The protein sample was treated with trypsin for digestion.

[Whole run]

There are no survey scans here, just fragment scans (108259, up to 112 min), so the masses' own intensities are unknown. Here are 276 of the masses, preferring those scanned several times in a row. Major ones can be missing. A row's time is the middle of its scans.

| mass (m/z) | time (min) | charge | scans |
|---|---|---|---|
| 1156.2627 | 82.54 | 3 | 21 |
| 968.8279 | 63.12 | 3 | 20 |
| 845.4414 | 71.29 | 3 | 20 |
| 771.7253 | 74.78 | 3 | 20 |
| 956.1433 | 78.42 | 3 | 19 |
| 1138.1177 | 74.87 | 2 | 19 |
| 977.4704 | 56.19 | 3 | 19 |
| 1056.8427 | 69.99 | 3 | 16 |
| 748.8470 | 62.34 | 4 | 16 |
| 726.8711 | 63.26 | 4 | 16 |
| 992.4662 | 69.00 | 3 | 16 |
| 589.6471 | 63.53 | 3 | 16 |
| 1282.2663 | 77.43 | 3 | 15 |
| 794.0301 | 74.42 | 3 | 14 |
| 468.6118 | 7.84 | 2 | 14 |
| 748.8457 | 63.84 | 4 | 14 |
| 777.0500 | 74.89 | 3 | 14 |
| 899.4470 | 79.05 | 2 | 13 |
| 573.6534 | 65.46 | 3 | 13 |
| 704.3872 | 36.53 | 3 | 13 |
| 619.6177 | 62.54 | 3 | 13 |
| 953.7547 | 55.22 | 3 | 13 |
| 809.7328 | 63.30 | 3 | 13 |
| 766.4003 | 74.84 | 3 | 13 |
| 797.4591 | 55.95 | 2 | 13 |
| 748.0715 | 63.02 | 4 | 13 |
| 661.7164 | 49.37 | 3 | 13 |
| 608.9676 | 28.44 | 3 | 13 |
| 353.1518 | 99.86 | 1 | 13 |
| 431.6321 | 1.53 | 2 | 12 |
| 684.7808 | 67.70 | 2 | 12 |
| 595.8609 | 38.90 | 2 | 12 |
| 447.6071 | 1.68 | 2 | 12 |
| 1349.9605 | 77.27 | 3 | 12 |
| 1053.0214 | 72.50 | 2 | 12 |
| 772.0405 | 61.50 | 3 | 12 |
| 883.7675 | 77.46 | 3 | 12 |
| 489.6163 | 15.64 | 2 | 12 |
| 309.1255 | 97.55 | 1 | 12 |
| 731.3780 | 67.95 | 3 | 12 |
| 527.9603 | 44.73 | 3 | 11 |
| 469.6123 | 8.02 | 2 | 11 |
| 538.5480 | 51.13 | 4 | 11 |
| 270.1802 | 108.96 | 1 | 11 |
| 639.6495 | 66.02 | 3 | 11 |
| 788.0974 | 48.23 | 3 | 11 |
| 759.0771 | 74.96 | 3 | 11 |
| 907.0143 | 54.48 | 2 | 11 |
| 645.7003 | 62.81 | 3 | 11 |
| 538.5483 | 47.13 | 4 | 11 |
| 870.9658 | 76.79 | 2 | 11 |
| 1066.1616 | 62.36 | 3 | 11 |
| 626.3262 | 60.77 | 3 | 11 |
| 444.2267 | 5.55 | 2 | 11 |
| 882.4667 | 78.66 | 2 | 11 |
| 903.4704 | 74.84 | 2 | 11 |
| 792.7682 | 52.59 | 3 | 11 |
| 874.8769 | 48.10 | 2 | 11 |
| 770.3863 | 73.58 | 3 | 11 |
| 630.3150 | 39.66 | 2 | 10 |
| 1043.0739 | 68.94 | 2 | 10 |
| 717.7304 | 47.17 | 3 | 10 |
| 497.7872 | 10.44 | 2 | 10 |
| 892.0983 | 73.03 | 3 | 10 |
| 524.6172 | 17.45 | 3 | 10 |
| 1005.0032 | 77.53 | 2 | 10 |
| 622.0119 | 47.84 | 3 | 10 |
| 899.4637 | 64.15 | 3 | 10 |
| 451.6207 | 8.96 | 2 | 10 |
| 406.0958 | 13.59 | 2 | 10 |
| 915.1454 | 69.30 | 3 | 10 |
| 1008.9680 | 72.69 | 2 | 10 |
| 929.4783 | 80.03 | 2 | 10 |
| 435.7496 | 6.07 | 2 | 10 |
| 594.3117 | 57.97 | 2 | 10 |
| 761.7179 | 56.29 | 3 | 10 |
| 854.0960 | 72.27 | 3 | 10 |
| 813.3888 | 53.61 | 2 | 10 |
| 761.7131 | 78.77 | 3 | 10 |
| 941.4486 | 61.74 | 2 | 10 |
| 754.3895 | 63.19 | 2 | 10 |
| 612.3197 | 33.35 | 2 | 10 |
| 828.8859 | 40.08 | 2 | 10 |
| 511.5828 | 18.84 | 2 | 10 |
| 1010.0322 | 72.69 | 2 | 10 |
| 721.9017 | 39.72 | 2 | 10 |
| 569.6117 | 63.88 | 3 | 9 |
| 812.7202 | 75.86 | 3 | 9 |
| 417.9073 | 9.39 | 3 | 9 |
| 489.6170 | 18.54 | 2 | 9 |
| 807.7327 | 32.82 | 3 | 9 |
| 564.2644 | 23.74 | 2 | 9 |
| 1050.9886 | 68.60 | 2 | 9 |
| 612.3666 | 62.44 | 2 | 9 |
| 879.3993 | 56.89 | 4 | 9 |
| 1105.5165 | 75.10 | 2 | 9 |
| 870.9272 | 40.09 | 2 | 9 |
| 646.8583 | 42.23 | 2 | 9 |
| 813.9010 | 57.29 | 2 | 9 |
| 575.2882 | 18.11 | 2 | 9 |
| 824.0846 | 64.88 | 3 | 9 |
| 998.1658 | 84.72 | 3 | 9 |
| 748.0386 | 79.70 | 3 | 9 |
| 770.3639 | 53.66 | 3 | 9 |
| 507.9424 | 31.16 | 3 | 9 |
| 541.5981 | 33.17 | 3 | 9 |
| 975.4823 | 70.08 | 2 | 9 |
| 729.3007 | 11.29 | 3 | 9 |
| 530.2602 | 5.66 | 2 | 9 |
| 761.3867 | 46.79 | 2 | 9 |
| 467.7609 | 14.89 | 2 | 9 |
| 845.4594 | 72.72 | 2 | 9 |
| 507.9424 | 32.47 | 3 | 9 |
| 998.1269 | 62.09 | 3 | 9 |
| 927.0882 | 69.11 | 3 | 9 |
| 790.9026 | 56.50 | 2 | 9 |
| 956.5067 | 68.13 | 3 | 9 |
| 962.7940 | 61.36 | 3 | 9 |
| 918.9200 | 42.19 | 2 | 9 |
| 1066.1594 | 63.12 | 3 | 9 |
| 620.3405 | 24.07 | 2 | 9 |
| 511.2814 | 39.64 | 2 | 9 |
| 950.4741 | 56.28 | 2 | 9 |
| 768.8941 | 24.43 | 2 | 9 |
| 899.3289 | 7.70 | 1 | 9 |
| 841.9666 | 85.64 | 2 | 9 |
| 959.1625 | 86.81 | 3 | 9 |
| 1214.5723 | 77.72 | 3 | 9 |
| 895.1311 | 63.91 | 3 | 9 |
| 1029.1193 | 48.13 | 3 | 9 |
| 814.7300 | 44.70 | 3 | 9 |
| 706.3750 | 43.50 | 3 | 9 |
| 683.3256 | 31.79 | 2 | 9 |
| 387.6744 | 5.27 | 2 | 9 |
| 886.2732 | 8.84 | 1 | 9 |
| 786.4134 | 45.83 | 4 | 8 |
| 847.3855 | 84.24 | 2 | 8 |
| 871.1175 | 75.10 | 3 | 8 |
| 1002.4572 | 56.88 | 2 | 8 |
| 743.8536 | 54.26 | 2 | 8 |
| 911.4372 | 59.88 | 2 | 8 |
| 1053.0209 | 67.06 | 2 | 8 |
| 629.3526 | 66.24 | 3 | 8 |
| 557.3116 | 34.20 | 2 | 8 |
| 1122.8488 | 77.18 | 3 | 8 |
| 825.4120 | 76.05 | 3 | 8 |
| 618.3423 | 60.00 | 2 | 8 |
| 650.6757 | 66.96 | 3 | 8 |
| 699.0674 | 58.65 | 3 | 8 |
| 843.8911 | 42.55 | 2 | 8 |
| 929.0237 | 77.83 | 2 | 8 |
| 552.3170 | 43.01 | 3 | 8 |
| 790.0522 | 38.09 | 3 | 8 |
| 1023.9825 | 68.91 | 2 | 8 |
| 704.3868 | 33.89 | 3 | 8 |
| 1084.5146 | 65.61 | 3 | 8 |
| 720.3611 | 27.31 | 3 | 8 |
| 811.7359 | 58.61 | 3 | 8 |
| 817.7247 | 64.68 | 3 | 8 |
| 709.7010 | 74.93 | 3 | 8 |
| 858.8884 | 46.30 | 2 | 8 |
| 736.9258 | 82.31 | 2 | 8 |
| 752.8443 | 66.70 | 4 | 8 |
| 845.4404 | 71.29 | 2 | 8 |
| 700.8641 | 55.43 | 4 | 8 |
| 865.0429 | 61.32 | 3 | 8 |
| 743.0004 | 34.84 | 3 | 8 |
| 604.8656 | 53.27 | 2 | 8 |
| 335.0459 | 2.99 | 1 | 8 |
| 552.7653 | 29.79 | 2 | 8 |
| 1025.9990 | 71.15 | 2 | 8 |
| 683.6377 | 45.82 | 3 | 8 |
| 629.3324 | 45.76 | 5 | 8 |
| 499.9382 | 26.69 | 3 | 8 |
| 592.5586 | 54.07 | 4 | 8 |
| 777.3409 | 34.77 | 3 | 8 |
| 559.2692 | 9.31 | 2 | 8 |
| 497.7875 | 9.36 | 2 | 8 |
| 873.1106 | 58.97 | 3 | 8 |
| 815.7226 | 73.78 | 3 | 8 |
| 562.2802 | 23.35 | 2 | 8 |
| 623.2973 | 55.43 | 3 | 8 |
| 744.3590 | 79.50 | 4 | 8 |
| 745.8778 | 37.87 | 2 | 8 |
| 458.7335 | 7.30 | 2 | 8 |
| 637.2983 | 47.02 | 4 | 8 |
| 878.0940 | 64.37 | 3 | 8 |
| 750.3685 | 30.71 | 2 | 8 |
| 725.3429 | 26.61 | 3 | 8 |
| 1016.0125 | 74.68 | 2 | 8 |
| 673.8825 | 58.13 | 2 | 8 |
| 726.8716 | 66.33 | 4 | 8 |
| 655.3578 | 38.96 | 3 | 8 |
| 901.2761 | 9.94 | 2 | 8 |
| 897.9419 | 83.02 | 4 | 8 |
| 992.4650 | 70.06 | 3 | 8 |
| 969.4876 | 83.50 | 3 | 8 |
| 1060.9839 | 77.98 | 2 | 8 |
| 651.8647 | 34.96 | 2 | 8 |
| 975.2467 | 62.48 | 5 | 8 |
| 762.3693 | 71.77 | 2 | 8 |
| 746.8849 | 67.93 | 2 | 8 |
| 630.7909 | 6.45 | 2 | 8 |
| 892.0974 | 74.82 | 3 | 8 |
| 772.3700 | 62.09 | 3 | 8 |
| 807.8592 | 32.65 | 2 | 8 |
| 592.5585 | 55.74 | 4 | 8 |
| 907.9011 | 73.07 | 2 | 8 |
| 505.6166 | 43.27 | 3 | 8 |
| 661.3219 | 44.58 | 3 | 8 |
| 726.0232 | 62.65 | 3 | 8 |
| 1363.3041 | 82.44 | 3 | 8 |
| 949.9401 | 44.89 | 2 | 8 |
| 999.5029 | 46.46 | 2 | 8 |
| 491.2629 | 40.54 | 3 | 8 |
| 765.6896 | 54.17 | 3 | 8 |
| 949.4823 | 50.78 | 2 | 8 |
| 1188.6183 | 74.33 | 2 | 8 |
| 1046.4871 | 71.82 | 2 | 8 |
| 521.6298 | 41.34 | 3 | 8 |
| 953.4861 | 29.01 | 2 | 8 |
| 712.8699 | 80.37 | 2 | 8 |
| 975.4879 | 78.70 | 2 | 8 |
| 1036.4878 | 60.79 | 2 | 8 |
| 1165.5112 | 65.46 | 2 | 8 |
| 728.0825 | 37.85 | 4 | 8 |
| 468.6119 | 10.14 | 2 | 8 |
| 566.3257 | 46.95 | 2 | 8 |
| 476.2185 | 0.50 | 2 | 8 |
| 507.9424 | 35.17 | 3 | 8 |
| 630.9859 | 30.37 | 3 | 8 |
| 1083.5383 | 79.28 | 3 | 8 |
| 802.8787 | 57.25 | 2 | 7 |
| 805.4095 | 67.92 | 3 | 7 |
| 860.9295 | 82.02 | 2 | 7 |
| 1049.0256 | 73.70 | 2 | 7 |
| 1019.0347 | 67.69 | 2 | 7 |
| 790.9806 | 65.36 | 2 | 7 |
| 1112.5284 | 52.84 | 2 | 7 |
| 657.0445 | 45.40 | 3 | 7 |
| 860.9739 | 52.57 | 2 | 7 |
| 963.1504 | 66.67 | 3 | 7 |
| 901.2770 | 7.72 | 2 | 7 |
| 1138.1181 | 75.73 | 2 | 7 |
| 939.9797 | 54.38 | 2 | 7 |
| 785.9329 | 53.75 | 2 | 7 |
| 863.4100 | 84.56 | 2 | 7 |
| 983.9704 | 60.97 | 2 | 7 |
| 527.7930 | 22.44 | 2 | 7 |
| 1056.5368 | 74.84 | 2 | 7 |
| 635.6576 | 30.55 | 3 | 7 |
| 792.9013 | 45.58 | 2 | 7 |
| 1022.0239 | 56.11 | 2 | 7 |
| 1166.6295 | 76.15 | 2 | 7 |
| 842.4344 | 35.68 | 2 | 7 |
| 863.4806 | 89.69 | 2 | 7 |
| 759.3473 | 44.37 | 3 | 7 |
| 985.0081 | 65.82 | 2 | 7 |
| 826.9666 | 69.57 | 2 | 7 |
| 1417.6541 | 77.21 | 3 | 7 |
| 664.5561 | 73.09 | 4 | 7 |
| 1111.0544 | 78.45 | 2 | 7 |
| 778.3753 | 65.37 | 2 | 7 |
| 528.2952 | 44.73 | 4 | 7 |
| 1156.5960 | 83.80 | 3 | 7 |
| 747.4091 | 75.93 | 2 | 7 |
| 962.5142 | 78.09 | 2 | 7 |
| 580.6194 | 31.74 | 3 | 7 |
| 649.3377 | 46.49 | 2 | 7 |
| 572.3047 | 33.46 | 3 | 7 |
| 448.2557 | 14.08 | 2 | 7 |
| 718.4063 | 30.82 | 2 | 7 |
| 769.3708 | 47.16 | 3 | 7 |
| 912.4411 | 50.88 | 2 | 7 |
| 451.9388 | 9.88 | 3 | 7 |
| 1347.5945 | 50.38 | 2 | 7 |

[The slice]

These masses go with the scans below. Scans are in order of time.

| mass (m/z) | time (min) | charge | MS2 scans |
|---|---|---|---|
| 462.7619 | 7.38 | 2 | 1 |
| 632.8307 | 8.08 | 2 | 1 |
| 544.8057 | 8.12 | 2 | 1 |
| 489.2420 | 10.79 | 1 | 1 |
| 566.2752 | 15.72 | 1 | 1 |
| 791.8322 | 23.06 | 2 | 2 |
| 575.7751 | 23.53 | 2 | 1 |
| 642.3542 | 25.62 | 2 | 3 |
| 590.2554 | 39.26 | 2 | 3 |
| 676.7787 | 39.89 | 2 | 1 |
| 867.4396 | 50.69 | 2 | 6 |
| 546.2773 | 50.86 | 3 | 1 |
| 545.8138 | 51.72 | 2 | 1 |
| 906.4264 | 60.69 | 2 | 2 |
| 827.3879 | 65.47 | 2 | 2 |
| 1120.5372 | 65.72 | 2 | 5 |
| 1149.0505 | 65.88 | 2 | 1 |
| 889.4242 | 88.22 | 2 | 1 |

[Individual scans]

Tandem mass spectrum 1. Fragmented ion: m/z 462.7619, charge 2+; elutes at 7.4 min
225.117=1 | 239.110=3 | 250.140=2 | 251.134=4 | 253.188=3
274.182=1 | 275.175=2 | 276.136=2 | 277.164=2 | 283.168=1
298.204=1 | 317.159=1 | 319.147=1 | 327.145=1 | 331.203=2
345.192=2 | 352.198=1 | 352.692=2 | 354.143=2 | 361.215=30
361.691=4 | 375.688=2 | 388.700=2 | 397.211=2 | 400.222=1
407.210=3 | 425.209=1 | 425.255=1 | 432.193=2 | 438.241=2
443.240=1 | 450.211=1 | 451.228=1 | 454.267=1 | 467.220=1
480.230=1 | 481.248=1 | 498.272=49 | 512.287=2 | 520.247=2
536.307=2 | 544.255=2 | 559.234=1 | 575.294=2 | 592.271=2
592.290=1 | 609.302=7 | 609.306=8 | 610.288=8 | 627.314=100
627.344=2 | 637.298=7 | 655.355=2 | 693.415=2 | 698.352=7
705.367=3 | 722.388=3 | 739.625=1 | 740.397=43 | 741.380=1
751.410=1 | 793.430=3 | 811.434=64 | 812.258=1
Plausible peptides:
- LAIEHSVR - 0.99
Assignments: {"274.182": "y2", "361.215": "y3", "397.211": "y7-H2O++", "451.228": "int AIEH", "467.220": "int IEHS", "481.248": "y4-NH3", "498.272": "y4", "609.306": "y5-H2O", "610.288": "y5-NH3", "627.314": "y5", "722.388": "y6-H2O", "740.397": "y6", "811.434": "y7"}

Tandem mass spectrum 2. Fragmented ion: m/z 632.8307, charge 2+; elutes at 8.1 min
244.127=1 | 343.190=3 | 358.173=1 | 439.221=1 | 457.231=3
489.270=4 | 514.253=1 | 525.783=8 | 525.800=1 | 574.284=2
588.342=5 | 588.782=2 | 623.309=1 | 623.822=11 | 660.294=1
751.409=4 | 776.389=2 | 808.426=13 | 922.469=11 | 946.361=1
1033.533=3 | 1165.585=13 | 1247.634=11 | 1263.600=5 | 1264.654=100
Plausible peptides:
- VDKNGYVNVTR - 0.99
Assignments: {"343.190": "b3", "439.221": "b4-H2O", "457.231": "b4", "489.270": "y4", "514.253": "b5", "525.783": "y9++", "574.284": "y10-H2O++", "588.342": "y5", "623.822": "precursor-H2O++", "660.294": "b6-NH3", "751.409": "y6", "776.389": "b7", "808.426": "y7", "922.469": "y8", "1033.533": "y9-NH3", "1165.585": "y10", "1264.654": "precursor"}

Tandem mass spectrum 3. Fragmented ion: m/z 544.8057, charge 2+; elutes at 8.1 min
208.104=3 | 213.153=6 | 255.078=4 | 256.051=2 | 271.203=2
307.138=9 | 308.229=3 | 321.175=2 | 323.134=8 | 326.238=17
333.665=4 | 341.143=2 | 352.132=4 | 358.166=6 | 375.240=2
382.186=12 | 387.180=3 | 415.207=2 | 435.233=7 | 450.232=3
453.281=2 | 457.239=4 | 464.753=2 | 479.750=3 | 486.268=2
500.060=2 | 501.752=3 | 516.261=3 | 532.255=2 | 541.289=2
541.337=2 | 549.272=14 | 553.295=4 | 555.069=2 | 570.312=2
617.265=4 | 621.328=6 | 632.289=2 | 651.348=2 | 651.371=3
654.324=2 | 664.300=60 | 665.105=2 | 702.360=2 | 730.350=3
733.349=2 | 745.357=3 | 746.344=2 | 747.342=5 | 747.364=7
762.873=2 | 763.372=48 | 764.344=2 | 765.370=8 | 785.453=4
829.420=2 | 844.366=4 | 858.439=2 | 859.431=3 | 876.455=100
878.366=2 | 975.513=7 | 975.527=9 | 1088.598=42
Plausible peptides:
- IVLVDNKC(cam)K - 0.99
Assignments: {"213.153": "b2", "307.138": "y2", "308.229": "b3-H2O", "326.238": "b3", "358.166": "int DNK", "382.186": "y6++", "435.233": "y3", "479.750": "y8-NH3++", "532.255": "y4-NH3", "549.272": "y4", "664.300": "y5", "745.357": "y6-H2O", "746.344": "y6-NH3", "763.372": "y6", "858.439": "y7-H2O", "859.431": "y7-NH3", "876.455": "y7", "975.527": "y8", "1088.598": "precursor"}

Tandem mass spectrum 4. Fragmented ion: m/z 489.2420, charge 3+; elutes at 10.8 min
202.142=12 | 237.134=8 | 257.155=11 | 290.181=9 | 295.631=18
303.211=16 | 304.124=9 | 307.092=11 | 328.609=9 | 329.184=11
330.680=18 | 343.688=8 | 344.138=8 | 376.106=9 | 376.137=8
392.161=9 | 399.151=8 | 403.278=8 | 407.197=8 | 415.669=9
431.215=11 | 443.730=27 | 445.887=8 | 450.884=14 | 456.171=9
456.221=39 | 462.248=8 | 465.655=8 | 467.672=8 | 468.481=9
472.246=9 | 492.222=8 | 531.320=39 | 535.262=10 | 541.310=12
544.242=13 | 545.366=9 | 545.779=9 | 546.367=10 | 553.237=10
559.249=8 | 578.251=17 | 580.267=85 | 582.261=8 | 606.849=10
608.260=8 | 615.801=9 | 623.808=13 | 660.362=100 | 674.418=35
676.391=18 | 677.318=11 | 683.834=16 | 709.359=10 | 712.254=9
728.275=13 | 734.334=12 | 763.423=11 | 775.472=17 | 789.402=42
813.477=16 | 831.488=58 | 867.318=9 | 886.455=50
Plausible peptides:
- VHVEDPEEEVKR - 0.99
Assignments: {"237.134": "b2", "257.155": "y4-H2O++", "303.211": "y2", "443.730": "y7++", "456.221": "y11+++", "531.320": "y4", "580.267": "b5", "582.261": "b10++", "660.362": "y5", "677.318": "b6", "683.834": "y11++", "789.402": "y6", "886.455": "y7"}

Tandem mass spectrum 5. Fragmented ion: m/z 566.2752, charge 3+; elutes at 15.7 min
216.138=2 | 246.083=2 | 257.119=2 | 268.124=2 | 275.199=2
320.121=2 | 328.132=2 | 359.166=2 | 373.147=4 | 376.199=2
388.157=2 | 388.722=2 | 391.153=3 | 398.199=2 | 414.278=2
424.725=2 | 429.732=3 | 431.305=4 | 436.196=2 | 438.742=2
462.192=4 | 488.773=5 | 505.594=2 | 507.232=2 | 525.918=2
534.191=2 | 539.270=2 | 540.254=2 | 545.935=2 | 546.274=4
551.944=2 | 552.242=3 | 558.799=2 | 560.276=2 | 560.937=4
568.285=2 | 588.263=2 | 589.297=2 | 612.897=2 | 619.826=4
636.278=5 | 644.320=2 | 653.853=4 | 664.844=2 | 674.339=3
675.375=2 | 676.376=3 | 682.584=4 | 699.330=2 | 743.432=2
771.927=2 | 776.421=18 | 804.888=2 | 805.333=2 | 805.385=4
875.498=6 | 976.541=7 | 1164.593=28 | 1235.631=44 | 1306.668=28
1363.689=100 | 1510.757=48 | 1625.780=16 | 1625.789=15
Plausible peptides:
- ADFGAAGMTVTEDRKK - 0.99
Assignments: {"320.121": "int DFG", "373.147": "b4-H2O", "388.722": "y6++", "391.153": "b4", "414.278": "y3-NH3", "429.732": "y7-NH3++", "431.305": "y3", "462.192": "b5", "488.773": "y8++", "560.276": "precursor-H2O+++", "675.375": "y5", "776.421": "y6", "804.888": "y15-NH3++", "805.385": "y15-NH3++ isotope", "875.498": "y7", "976.541": "y8", "1164.593": "y10", "1235.631": "y11", "1306.668": "y12", "1363.689": "y13", "1510.757": "y14", "1625.789": "y15"}

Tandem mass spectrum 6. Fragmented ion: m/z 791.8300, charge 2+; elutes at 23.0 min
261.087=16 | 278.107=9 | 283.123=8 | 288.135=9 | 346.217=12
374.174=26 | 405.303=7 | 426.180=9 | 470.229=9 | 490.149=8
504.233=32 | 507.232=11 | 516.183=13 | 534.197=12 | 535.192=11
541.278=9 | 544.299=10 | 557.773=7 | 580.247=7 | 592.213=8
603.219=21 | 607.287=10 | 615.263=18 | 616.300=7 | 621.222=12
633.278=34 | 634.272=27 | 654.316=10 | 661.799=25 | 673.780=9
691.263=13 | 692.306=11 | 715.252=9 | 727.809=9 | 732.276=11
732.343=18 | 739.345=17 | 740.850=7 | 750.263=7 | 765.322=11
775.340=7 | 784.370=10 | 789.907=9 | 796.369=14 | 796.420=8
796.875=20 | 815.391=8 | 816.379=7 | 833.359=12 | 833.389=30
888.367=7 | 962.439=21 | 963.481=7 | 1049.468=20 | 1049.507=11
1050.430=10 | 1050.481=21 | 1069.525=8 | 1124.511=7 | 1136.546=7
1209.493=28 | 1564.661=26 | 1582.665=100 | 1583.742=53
Plausible peptides:
- EMIC(cam)SETVEEREA - 0.99
Assignments: {"261.087": "b2", "374.174": "b3", "504.233": "y4", "516.183": "b4-H2O", "534.197": "b4", "603.219": "b5-H2O", "615.263": "y5-H2O", "621.222": "b5", "633.278": "y5", "661.799": "y11++", "673.780": "b11-H2O++", "732.276": "b6-H2O", "732.343": "y6", "750.263": "b6", "815.391": "y7-H2O", "816.379": "y7-NH3", "833.389": "y7", "962.439": "y8", "1049.468": "y9", "1209.493": "y10", "1582.665": "precursor"}

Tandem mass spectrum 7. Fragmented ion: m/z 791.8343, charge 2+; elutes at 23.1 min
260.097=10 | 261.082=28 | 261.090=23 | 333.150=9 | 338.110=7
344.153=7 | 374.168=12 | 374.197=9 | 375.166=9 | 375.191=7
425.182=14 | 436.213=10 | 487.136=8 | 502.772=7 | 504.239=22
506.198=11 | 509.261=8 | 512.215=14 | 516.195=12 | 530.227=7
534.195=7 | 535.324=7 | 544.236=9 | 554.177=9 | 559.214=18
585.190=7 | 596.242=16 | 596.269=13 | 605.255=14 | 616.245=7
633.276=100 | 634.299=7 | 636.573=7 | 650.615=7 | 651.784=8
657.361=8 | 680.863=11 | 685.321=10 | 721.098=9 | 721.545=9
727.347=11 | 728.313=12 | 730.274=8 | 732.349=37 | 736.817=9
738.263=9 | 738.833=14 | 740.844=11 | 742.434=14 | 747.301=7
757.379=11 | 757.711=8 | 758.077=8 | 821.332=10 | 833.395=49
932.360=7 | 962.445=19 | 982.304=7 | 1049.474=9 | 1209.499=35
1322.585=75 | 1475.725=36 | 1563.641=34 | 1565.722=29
Same precursor as scan 6 and at about the same time. Shared peaks include scan 6's b4, y4, y5, y6, y7, y8, y9 and y10.
Plausible peptides:
- EMIC(cam)SETVEEREA - 0.99
Assignments: {"261.090": "b2", "374.168": "b3", "504.239": "y4", "516.195": "b4-H2O", "534.195": "b4", "544.236": "int EERE", "596.242": "y10-H2O++", "605.255": "y10++", "616.245": "y5-NH3", "633.276": "y5", "732.349": "y6", "833.395": "y7", "962.445": "y8", "1049.474": "y9", "1209.499": "y10", "1322.585": "y11"}

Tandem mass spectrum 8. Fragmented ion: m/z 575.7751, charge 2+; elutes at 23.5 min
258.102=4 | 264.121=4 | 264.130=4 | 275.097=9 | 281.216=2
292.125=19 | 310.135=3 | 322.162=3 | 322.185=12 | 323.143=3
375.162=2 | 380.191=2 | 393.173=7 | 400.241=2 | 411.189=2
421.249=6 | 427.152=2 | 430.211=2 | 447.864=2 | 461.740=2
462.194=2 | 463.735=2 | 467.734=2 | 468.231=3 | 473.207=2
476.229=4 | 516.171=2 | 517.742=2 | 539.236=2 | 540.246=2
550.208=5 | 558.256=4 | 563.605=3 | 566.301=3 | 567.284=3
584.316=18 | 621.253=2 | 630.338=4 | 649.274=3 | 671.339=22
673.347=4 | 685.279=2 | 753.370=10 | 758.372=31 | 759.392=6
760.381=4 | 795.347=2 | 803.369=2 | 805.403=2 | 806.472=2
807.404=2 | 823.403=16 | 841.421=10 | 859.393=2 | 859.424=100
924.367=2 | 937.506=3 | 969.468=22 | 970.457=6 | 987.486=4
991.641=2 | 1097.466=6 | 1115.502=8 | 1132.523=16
Plausible peptides:
- YQTSSYVFR - 0.99
Assignments: {"264.130": "a2", "275.097": "b2-NH3", "292.125": "b2", "322.185": "y2", "375.162": "b3-H2O", "393.173": "b3", "421.249": "y3", "430.211": "y7++", "462.194": "b4-H2O", "550.208": "b5-NH3", "566.301": "y4-H2O", "567.284": "y4-NH3", "584.316": "y4", "671.339": "y5", "758.372": "y6", "841.421": "y7-H2O", "859.424": "y7", "969.468": "y8-H2O", "970.457": "y8-NH3", "987.486": "y8"}

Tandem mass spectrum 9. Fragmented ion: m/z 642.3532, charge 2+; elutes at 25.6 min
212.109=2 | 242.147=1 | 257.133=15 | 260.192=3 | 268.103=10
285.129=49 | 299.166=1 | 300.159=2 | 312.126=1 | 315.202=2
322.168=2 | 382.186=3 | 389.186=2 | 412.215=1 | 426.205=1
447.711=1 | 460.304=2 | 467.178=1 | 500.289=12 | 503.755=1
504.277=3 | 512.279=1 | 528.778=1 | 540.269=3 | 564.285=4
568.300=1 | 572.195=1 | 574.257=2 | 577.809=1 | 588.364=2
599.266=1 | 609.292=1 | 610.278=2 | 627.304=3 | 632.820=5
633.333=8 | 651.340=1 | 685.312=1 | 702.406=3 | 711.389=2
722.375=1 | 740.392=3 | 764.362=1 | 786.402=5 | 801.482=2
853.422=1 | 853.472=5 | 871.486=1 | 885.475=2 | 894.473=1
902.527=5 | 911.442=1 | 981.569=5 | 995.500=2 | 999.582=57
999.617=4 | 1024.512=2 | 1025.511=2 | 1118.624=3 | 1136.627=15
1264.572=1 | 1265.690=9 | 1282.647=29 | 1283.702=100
Plausible peptides:
- FHPTVNQSILK - 0.99
Assignments: {"257.133": "a2", "260.192": "y2", "285.129": "b2", "382.186": "b3", "412.215": "int PTVN", "447.711": "b8-NH3++", "460.304": "y4", "500.289": "y9++", "503.755": "b9-H2O++", "540.269": "int PTVNQ", "564.285": "b5-H2O", "588.364": "y5", "627.304": "int PTVNQS", "702.406": "y6", "801.482": "y7", "902.527": "y8", "911.442": "b8", "981.569": "y9-H2O", "999.582": "y9", "1024.512": "b9", "1025.511": "b9 isotope", "1118.624": "y10-H2O", "1136.627": "y10", "1283.702": "precursor"}

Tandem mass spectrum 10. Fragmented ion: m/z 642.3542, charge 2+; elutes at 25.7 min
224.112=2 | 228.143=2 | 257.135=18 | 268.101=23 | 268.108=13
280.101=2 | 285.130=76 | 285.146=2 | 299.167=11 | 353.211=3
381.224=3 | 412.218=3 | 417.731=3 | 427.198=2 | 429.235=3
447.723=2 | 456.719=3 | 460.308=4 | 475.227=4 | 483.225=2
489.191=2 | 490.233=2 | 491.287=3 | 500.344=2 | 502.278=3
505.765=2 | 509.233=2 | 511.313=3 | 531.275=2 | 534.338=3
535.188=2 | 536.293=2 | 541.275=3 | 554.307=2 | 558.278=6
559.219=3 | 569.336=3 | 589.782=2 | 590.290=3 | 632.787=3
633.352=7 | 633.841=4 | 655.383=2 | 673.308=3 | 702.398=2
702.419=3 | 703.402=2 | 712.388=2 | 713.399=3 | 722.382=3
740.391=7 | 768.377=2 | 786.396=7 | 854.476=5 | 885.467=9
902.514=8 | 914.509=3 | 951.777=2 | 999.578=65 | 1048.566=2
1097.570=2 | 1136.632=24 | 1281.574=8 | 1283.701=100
Same precursor as scan 9 and at about the same time. Recurring here: scan 9's b2, y4, y6, y8, y9 and y10.
Plausible peptides:
- FHPTVNQSILK - 0.99
Assignments: {"257.135": "a2", "285.130": "b2", "412.218": "int PTVN", "460.308": "y4", "483.225": "b4", "491.287": "y9-H2O++", "633.352": "precursor-H2O++", "633.841": "precursor-NH3++", "702.419": "y6", "902.514": "y8", "999.578": "y9", "1136.632": "y10", "1283.701": "precursor"}

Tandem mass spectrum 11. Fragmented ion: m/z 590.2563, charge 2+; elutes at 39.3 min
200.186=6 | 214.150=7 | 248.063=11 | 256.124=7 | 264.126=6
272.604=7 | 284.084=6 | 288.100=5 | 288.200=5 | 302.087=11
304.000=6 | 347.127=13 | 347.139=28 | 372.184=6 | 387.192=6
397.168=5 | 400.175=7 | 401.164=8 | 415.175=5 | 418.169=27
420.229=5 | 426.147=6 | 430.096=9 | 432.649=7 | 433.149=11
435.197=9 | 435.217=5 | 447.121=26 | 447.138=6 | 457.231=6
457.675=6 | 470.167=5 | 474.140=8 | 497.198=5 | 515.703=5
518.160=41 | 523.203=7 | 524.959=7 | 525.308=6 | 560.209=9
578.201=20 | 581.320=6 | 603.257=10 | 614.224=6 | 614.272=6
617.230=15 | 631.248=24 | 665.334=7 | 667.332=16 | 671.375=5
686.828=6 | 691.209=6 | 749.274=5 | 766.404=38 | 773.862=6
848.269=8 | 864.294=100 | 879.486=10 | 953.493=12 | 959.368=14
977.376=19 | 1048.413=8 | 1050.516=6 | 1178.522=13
Plausible peptides:
- SC(cam)VAC(cam)GNDIAL - 0.99
Assignments: {"347.139": "b3", "418.169": "b4", "578.201": "b5", "749.274": "b7", "864.294": "b8", "959.368": "b9-H2O", "977.376": "b9", "1048.413": "b10"}

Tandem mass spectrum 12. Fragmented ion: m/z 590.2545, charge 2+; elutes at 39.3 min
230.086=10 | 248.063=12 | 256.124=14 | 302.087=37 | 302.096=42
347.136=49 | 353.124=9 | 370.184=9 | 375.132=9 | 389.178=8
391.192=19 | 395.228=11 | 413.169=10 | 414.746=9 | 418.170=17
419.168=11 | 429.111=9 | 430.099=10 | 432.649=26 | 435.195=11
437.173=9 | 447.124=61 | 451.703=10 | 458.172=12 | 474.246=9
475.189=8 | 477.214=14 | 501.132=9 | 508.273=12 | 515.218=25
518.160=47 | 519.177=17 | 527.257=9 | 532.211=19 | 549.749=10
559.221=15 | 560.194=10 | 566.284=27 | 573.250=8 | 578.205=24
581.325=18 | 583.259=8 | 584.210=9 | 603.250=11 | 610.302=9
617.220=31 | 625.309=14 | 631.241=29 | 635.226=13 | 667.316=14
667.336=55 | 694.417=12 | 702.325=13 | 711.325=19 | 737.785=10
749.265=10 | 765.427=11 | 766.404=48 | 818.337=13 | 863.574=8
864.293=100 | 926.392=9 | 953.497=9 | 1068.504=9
Same precursor as scan 11 and at about the same time. The peaks in common include scan 11's b3, b4, b5, b7 and b8.
Plausible peptides:
- SC(cam)VAC(cam)GNDIAL - 0.99
Assignments: {"347.136": "b3", "418.170": "b4", "447.124": "int C(cam)GND", "560.194": "b5-H2O", "578.205": "b5", "617.220": "b6-H2O", "635.226": "b6", "749.265": "b7", "864.293": "b8"}

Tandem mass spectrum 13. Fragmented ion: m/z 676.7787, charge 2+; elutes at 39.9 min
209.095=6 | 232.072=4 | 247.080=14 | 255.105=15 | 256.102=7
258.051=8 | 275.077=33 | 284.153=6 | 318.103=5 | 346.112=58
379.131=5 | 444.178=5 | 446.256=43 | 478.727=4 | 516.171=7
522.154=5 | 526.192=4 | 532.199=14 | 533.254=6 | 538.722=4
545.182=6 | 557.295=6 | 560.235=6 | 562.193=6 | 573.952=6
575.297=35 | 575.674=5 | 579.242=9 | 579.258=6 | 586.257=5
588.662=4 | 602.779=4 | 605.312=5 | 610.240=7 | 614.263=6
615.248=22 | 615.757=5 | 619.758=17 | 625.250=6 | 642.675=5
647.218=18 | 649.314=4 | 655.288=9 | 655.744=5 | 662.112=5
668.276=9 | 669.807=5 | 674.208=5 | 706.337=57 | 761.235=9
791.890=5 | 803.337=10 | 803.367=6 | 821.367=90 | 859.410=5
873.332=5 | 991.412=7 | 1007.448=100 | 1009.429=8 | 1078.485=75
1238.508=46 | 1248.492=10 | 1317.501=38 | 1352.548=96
Plausible peptides:
- NC(cam)AWDMEGLEK - 0.99
Assignments: {"232.072": "int C(cam)A", "247.080": "a2", "258.051": "b2-NH3", "275.077": "b2", "346.112": "b3", "446.256": "y4", "532.199": "b4", "557.295": "y5-H2O", "562.193": "int WDME", "575.297": "y5", "619.758": "y10++", "647.218": "b5", "668.276": "precursor-NH3++", "706.337": "y6", "761.235": "b6-NH3", "803.367": "y7-H2O", "821.367": "y7", "1007.448": "y8", "1078.485": "y9", "1238.508": "y10", "1352.548": "precursor"}

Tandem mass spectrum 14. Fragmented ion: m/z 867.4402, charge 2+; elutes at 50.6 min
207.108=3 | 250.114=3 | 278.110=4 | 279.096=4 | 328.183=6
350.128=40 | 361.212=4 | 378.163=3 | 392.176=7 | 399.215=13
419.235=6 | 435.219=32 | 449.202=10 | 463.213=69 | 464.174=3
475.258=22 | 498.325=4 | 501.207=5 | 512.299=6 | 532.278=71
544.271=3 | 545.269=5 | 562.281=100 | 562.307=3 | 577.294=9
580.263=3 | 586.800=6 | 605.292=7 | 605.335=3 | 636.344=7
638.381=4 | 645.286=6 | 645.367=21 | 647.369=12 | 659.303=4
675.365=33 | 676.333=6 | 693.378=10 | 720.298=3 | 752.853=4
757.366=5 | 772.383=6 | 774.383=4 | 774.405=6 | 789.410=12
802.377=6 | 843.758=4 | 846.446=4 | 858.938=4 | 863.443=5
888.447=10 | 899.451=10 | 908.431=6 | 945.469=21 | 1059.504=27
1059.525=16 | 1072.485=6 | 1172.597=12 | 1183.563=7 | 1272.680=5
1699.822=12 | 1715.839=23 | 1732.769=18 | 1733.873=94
Plausible peptides:
- AYDIVLNGNEIGGGSVR - 0.99
Assignments: {"207.108": "a2", "279.096": "int YD", "328.183": "int DIV", "350.128": "b3", "361.212": "y3", "392.176": "int YDI", "435.219": "a4", "463.213": "b4", "475.258": "y5", "532.278": "y6", "544.271": "b5-H2O", "562.281": "b5", "586.800": "y12++", "636.344": "y13++", "645.367": "y7", "647.369": "a6", "675.365": "b6", "757.366": "y8-NH3", "772.383": "b7-NH3", "774.405": "y8", "789.410": "b7", "846.446": "b8", "858.938": "precursor-NH3++", "888.447": "y9", "945.469": "y10", "1059.525": "y11", "1072.485": "b10-NH3", "1172.597": "y12", "1733.873": "precursor"}

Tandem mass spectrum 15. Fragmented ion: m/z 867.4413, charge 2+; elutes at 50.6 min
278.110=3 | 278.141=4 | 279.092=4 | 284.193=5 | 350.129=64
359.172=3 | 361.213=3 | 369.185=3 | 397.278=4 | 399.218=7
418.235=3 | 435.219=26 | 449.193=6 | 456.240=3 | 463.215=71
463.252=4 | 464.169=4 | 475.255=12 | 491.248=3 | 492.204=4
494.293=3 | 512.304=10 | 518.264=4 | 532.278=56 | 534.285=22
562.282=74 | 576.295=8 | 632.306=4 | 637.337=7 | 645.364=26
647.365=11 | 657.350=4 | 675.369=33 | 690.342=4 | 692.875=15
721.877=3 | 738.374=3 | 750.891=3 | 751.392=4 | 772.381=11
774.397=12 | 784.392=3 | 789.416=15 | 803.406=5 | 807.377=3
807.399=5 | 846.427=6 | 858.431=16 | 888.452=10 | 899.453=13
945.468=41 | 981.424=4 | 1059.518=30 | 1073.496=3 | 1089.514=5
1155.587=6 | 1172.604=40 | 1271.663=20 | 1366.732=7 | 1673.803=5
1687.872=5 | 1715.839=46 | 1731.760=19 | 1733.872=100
The same precursor as scan 14 and at about the same time. Recurring here: that scan's y5, y6, y7, y8, y9, y10, y11 and y12.
Plausible peptides:
- AYDIVLNGNEIGGGSVR - 0.99
Assignments: {"350.129": "b3", "361.213": "y3", "418.235": "y4", "435.219": "a4", "463.215": "b4", "475.255": "y5", "491.248": "int YDIV", "532.278": "y6", "534.285": "a5", "562.282": "b5", "645.364": "y7", "657.350": "b6-H2O", "675.369": "b6", "692.875": "y14++", "772.381": "b7-NH3", "774.397": "y8", "789.416": "b7", "846.427": "b8", "858.431": "precursor-H2O++", "888.452": "y9", "945.468": "y10", "1059.518": "y11", "1089.514": "b10", "1155.587": "y12-NH3", "1172.604": "y12", "1271.663": "y13", "1366.732": "y14-H2O", "1733.872": "precursor"}

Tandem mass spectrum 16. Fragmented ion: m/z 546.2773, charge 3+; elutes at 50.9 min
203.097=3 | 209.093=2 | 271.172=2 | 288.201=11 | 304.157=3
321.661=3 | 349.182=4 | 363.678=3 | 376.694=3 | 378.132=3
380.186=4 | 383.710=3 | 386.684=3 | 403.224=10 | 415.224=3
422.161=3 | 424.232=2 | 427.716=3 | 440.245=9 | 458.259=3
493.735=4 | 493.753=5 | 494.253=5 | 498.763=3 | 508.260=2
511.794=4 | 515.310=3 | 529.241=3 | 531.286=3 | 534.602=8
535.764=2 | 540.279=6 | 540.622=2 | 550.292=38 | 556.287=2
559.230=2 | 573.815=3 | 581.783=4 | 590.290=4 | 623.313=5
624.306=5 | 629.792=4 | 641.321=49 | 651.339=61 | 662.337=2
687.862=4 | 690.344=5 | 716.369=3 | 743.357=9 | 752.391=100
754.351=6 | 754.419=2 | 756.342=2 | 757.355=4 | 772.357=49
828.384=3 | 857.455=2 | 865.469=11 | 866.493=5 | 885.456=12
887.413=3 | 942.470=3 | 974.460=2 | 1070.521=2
Plausible peptides:
- KDPVGGSMITTFDIR - 0.99
Assignments: {"271.172": "y2-NH3", "288.201": "y2", "376.694": "y6++", "386.684": "b8++", "403.224": "y3", "424.232": "y7-H2O++", "440.245": "b4", "493.753": "b10++", "494.253": "b10++ isotope", "498.763": "y8++", "529.241": "int PVGGSM", "535.764": "b11-NH3++", "540.279": "precursor-H2O+++", "550.292": "y4", "590.290": "y11-H2O++", "623.313": "b7-H2O", "624.306": "b7-NH3", "641.321": "b7", "651.339": "y5", "752.391": "y6", "754.351": "b8-H2O", "772.357": "b8", "865.469": "y7", "885.456": "b9", "1070.521": "b11-NH3"}

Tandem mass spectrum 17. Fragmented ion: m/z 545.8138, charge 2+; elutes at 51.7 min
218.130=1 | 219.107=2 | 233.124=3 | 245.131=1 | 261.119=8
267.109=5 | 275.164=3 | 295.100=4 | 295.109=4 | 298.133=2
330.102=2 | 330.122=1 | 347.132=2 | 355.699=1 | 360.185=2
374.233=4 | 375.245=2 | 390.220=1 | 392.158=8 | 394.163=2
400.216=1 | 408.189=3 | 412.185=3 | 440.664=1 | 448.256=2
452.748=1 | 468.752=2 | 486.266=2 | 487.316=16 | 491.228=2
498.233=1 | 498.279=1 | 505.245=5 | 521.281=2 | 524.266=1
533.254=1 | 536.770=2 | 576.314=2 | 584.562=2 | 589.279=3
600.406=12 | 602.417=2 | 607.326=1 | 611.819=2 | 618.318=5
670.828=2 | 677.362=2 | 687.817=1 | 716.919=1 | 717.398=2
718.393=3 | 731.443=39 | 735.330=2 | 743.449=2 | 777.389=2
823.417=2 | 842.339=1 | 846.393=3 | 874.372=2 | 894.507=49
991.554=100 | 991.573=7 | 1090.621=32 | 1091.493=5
Plausible peptides:
- VPYMLIVGAK - 0.99
Assignments: {"360.185": "b3", "374.233": "y4", "392.158": "int PYM", "408.189": "int YML", "487.316": "y5", "491.228": "b4", "505.245": "int PYML", "600.406": "y6", "717.398": "b6", "731.443": "y7", "894.507": "y8", "991.573": "y9", "1090.621": "precursor"}

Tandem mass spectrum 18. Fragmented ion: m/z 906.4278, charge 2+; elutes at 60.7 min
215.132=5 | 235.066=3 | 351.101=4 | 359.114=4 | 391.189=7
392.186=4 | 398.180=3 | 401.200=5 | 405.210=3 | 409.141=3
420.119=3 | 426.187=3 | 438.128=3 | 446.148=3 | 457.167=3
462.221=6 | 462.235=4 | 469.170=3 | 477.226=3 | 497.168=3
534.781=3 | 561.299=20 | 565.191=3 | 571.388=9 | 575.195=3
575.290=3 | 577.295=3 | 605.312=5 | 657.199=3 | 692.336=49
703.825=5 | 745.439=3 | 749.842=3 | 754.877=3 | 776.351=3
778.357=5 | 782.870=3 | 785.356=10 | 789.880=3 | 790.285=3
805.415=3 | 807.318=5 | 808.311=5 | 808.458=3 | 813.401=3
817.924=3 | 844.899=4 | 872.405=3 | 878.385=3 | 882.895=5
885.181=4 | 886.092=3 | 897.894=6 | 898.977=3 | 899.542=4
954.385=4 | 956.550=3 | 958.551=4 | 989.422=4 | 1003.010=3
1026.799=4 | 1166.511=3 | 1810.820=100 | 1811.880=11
Plausible peptides:
- EIYDNGDSLIMVATDR - 0.99
Assignments: {"391.189": "y3", "462.235": "y4", "561.299": "y5", "692.336": "y6", "703.825": "y13++", "776.351": "y14-H2O++", "785.356": "y14++", "790.285": "b7-NH3", "805.415": "y7", "807.318": "b7", "897.894": "precursor-NH3++", "989.422": "b9-H2O"}

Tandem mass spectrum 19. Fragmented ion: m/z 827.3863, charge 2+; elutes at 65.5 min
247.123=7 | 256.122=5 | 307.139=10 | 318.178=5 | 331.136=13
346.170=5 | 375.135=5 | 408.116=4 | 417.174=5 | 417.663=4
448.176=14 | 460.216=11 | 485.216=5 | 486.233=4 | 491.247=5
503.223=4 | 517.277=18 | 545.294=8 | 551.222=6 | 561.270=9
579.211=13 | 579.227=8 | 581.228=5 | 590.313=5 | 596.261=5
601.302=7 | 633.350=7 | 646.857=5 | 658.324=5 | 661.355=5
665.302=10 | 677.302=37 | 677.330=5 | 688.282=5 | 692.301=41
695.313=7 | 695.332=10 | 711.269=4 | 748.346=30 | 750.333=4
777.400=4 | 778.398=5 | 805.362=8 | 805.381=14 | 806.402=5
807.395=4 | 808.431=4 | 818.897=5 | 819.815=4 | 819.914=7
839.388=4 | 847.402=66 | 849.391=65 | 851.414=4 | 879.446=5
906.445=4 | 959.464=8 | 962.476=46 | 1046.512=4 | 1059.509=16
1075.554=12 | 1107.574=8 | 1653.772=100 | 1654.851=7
Plausible peptides:
- GFGADMLITAC(cam)PLC(cam)K - 0.99
Assignments: {"307.139": "y2", "448.176": "b5", "517.277": "y4", "551.222": "a6", "579.227": "b6", "677.302": "y5", "692.301": "b7", "748.346": "y6", "805.381": "b8", "849.391": "y7", "906.445": "b9", "959.464": "b10-H2O", "962.476": "y8", "1075.554": "y9", "1653.772": "precursor"}

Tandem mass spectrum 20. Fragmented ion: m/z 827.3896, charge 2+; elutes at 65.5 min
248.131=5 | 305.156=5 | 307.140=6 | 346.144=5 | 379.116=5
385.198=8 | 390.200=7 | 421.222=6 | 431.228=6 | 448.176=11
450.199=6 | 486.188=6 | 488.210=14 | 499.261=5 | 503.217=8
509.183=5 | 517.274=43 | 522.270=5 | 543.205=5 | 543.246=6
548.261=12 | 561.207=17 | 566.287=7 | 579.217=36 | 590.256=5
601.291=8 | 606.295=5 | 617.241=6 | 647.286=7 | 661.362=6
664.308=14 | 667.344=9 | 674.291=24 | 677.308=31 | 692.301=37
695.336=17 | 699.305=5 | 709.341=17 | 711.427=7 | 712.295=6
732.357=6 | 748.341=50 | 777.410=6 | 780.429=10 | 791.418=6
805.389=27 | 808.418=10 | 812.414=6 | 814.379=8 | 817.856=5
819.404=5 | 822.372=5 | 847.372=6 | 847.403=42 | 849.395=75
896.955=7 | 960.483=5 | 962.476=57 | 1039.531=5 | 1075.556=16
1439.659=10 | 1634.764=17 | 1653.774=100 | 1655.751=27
The same precursor as scan 19 and at about the same time. Shared peaks include that scan's b8, y2, y4, y5, y6, y7, y8 and y9.
Plausible peptides:
- GFGADMLITAC(cam)PLC(cam)K - 0.99
Assignments: {"307.140": "y2", "448.176": "b5", "517.274": "y4", "561.207": "b6-H2O", "579.217": "b6", "664.308": "a7", "674.291": "b7-H2O", "677.308": "y5", "692.301": "b7", "748.341": "y6", "805.389": "b8", "849.395": "y7", "962.476": "y8", "1075.556": "y9", "1653.774": "precursor"}

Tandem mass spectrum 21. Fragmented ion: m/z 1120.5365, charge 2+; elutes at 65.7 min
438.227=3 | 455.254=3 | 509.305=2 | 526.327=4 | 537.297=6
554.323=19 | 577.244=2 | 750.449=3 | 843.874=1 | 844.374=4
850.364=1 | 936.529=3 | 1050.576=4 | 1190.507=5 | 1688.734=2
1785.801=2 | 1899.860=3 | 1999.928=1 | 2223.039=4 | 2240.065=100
Plausible peptides:
- GIAVNVPVWNPENC(cam)IQC(cam)NR - 0.90
Assignments: {"438.227": "b5-NH3", "455.254": "b5", "537.297": "b6-NH3", "554.323": "b6", "577.244": "y4", "750.449": "b8", "843.874": "y13++", "850.364": "y6", "936.529": "b9", "1050.576": "b10", "1190.507": "y9", "1785.801": "y14", "1899.860": "y15", "2240.065": "precursor"}

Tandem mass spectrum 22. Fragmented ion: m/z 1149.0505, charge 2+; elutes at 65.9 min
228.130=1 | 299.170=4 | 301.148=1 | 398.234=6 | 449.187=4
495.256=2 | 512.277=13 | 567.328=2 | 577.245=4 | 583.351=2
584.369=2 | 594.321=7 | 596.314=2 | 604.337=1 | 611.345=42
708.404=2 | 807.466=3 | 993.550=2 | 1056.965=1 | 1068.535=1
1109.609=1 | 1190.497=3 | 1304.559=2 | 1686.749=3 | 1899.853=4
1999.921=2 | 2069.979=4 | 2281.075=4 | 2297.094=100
Compared with scan 21, the neutral mass is about 57.03 Da heavier. Recurring here: scan 21's y4, y9 and y15. Moved by the same mass: scan 21's b5 to 512.277, b6 to 611.345, b8 to 807.466, b9 to 993.550.
Plausible peptides:
- (cam)-GIAVNVPVWNPENC(cam)IQC(cam)NR - 0.70
Assignments: {"228.130": "b2", "299.170": "b3", "398.234": "b4", "449.187": "y3", "495.256": "b5-NH3", "512.277": "b5", "577.245": "y4", "583.351": "a6", "594.321": "b6-NH3", "611.345": "b6", "708.404": "b7", "807.466": "b8", "993.550": "b9", "1190.497": "y9", "1304.559": "y10", "1686.749": "y13", "1899.853": "y15", "2069.979": "y17"}

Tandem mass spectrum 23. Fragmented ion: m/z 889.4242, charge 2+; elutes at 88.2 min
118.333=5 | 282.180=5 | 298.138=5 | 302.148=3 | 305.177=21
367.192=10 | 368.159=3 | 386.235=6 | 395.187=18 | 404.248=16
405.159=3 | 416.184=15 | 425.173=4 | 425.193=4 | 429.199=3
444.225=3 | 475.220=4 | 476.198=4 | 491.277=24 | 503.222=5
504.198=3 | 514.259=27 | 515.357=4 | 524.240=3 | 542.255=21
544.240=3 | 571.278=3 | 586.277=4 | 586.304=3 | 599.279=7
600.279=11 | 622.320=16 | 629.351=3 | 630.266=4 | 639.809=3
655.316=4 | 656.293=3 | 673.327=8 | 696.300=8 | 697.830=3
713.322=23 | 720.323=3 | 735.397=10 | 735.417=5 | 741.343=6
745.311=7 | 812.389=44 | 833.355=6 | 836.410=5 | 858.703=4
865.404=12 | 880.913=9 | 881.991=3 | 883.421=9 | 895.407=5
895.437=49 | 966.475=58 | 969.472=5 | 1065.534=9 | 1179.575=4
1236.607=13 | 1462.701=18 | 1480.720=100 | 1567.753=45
Plausible peptides: unknown

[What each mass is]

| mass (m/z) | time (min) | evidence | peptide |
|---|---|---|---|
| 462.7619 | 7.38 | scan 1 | LAIEHSVR |
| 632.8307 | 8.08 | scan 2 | VDKNGYVNVTR |
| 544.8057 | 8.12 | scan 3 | IVLVDNKC(cam)K |
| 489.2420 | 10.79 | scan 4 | VHVEDPEEEVKR |
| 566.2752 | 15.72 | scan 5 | ADFGAAGMTVTEDRKK |
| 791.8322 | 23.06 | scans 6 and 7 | EMIC(cam)SETVEEREA |
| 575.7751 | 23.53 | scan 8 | YQTSSYVFR |
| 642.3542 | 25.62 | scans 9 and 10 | FHPTVNQSILK |
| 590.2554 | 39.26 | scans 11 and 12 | SC(cam)VAC(cam)GNDIAL |
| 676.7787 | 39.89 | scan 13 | NC(cam)AWDMEGLEK |
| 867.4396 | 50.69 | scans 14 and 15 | AYDIVLNGNEIGGGSVR |
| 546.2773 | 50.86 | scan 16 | KDPVGGSMITTFDIR |
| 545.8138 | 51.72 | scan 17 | VPYMLIVGAK |
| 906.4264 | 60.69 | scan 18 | EIYDNGDSLIMVATDR |
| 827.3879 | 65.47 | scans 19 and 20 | GFGADMLITAC(cam)PLC(cam)K |
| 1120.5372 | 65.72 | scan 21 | GIAVNVPVWNPENC(cam)IQC(cam)NR |
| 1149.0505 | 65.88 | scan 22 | (cam)-GIAVNVPVWNPENC(cam)IQC(cam)NR (uncertain) |
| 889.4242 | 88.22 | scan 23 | unassigned |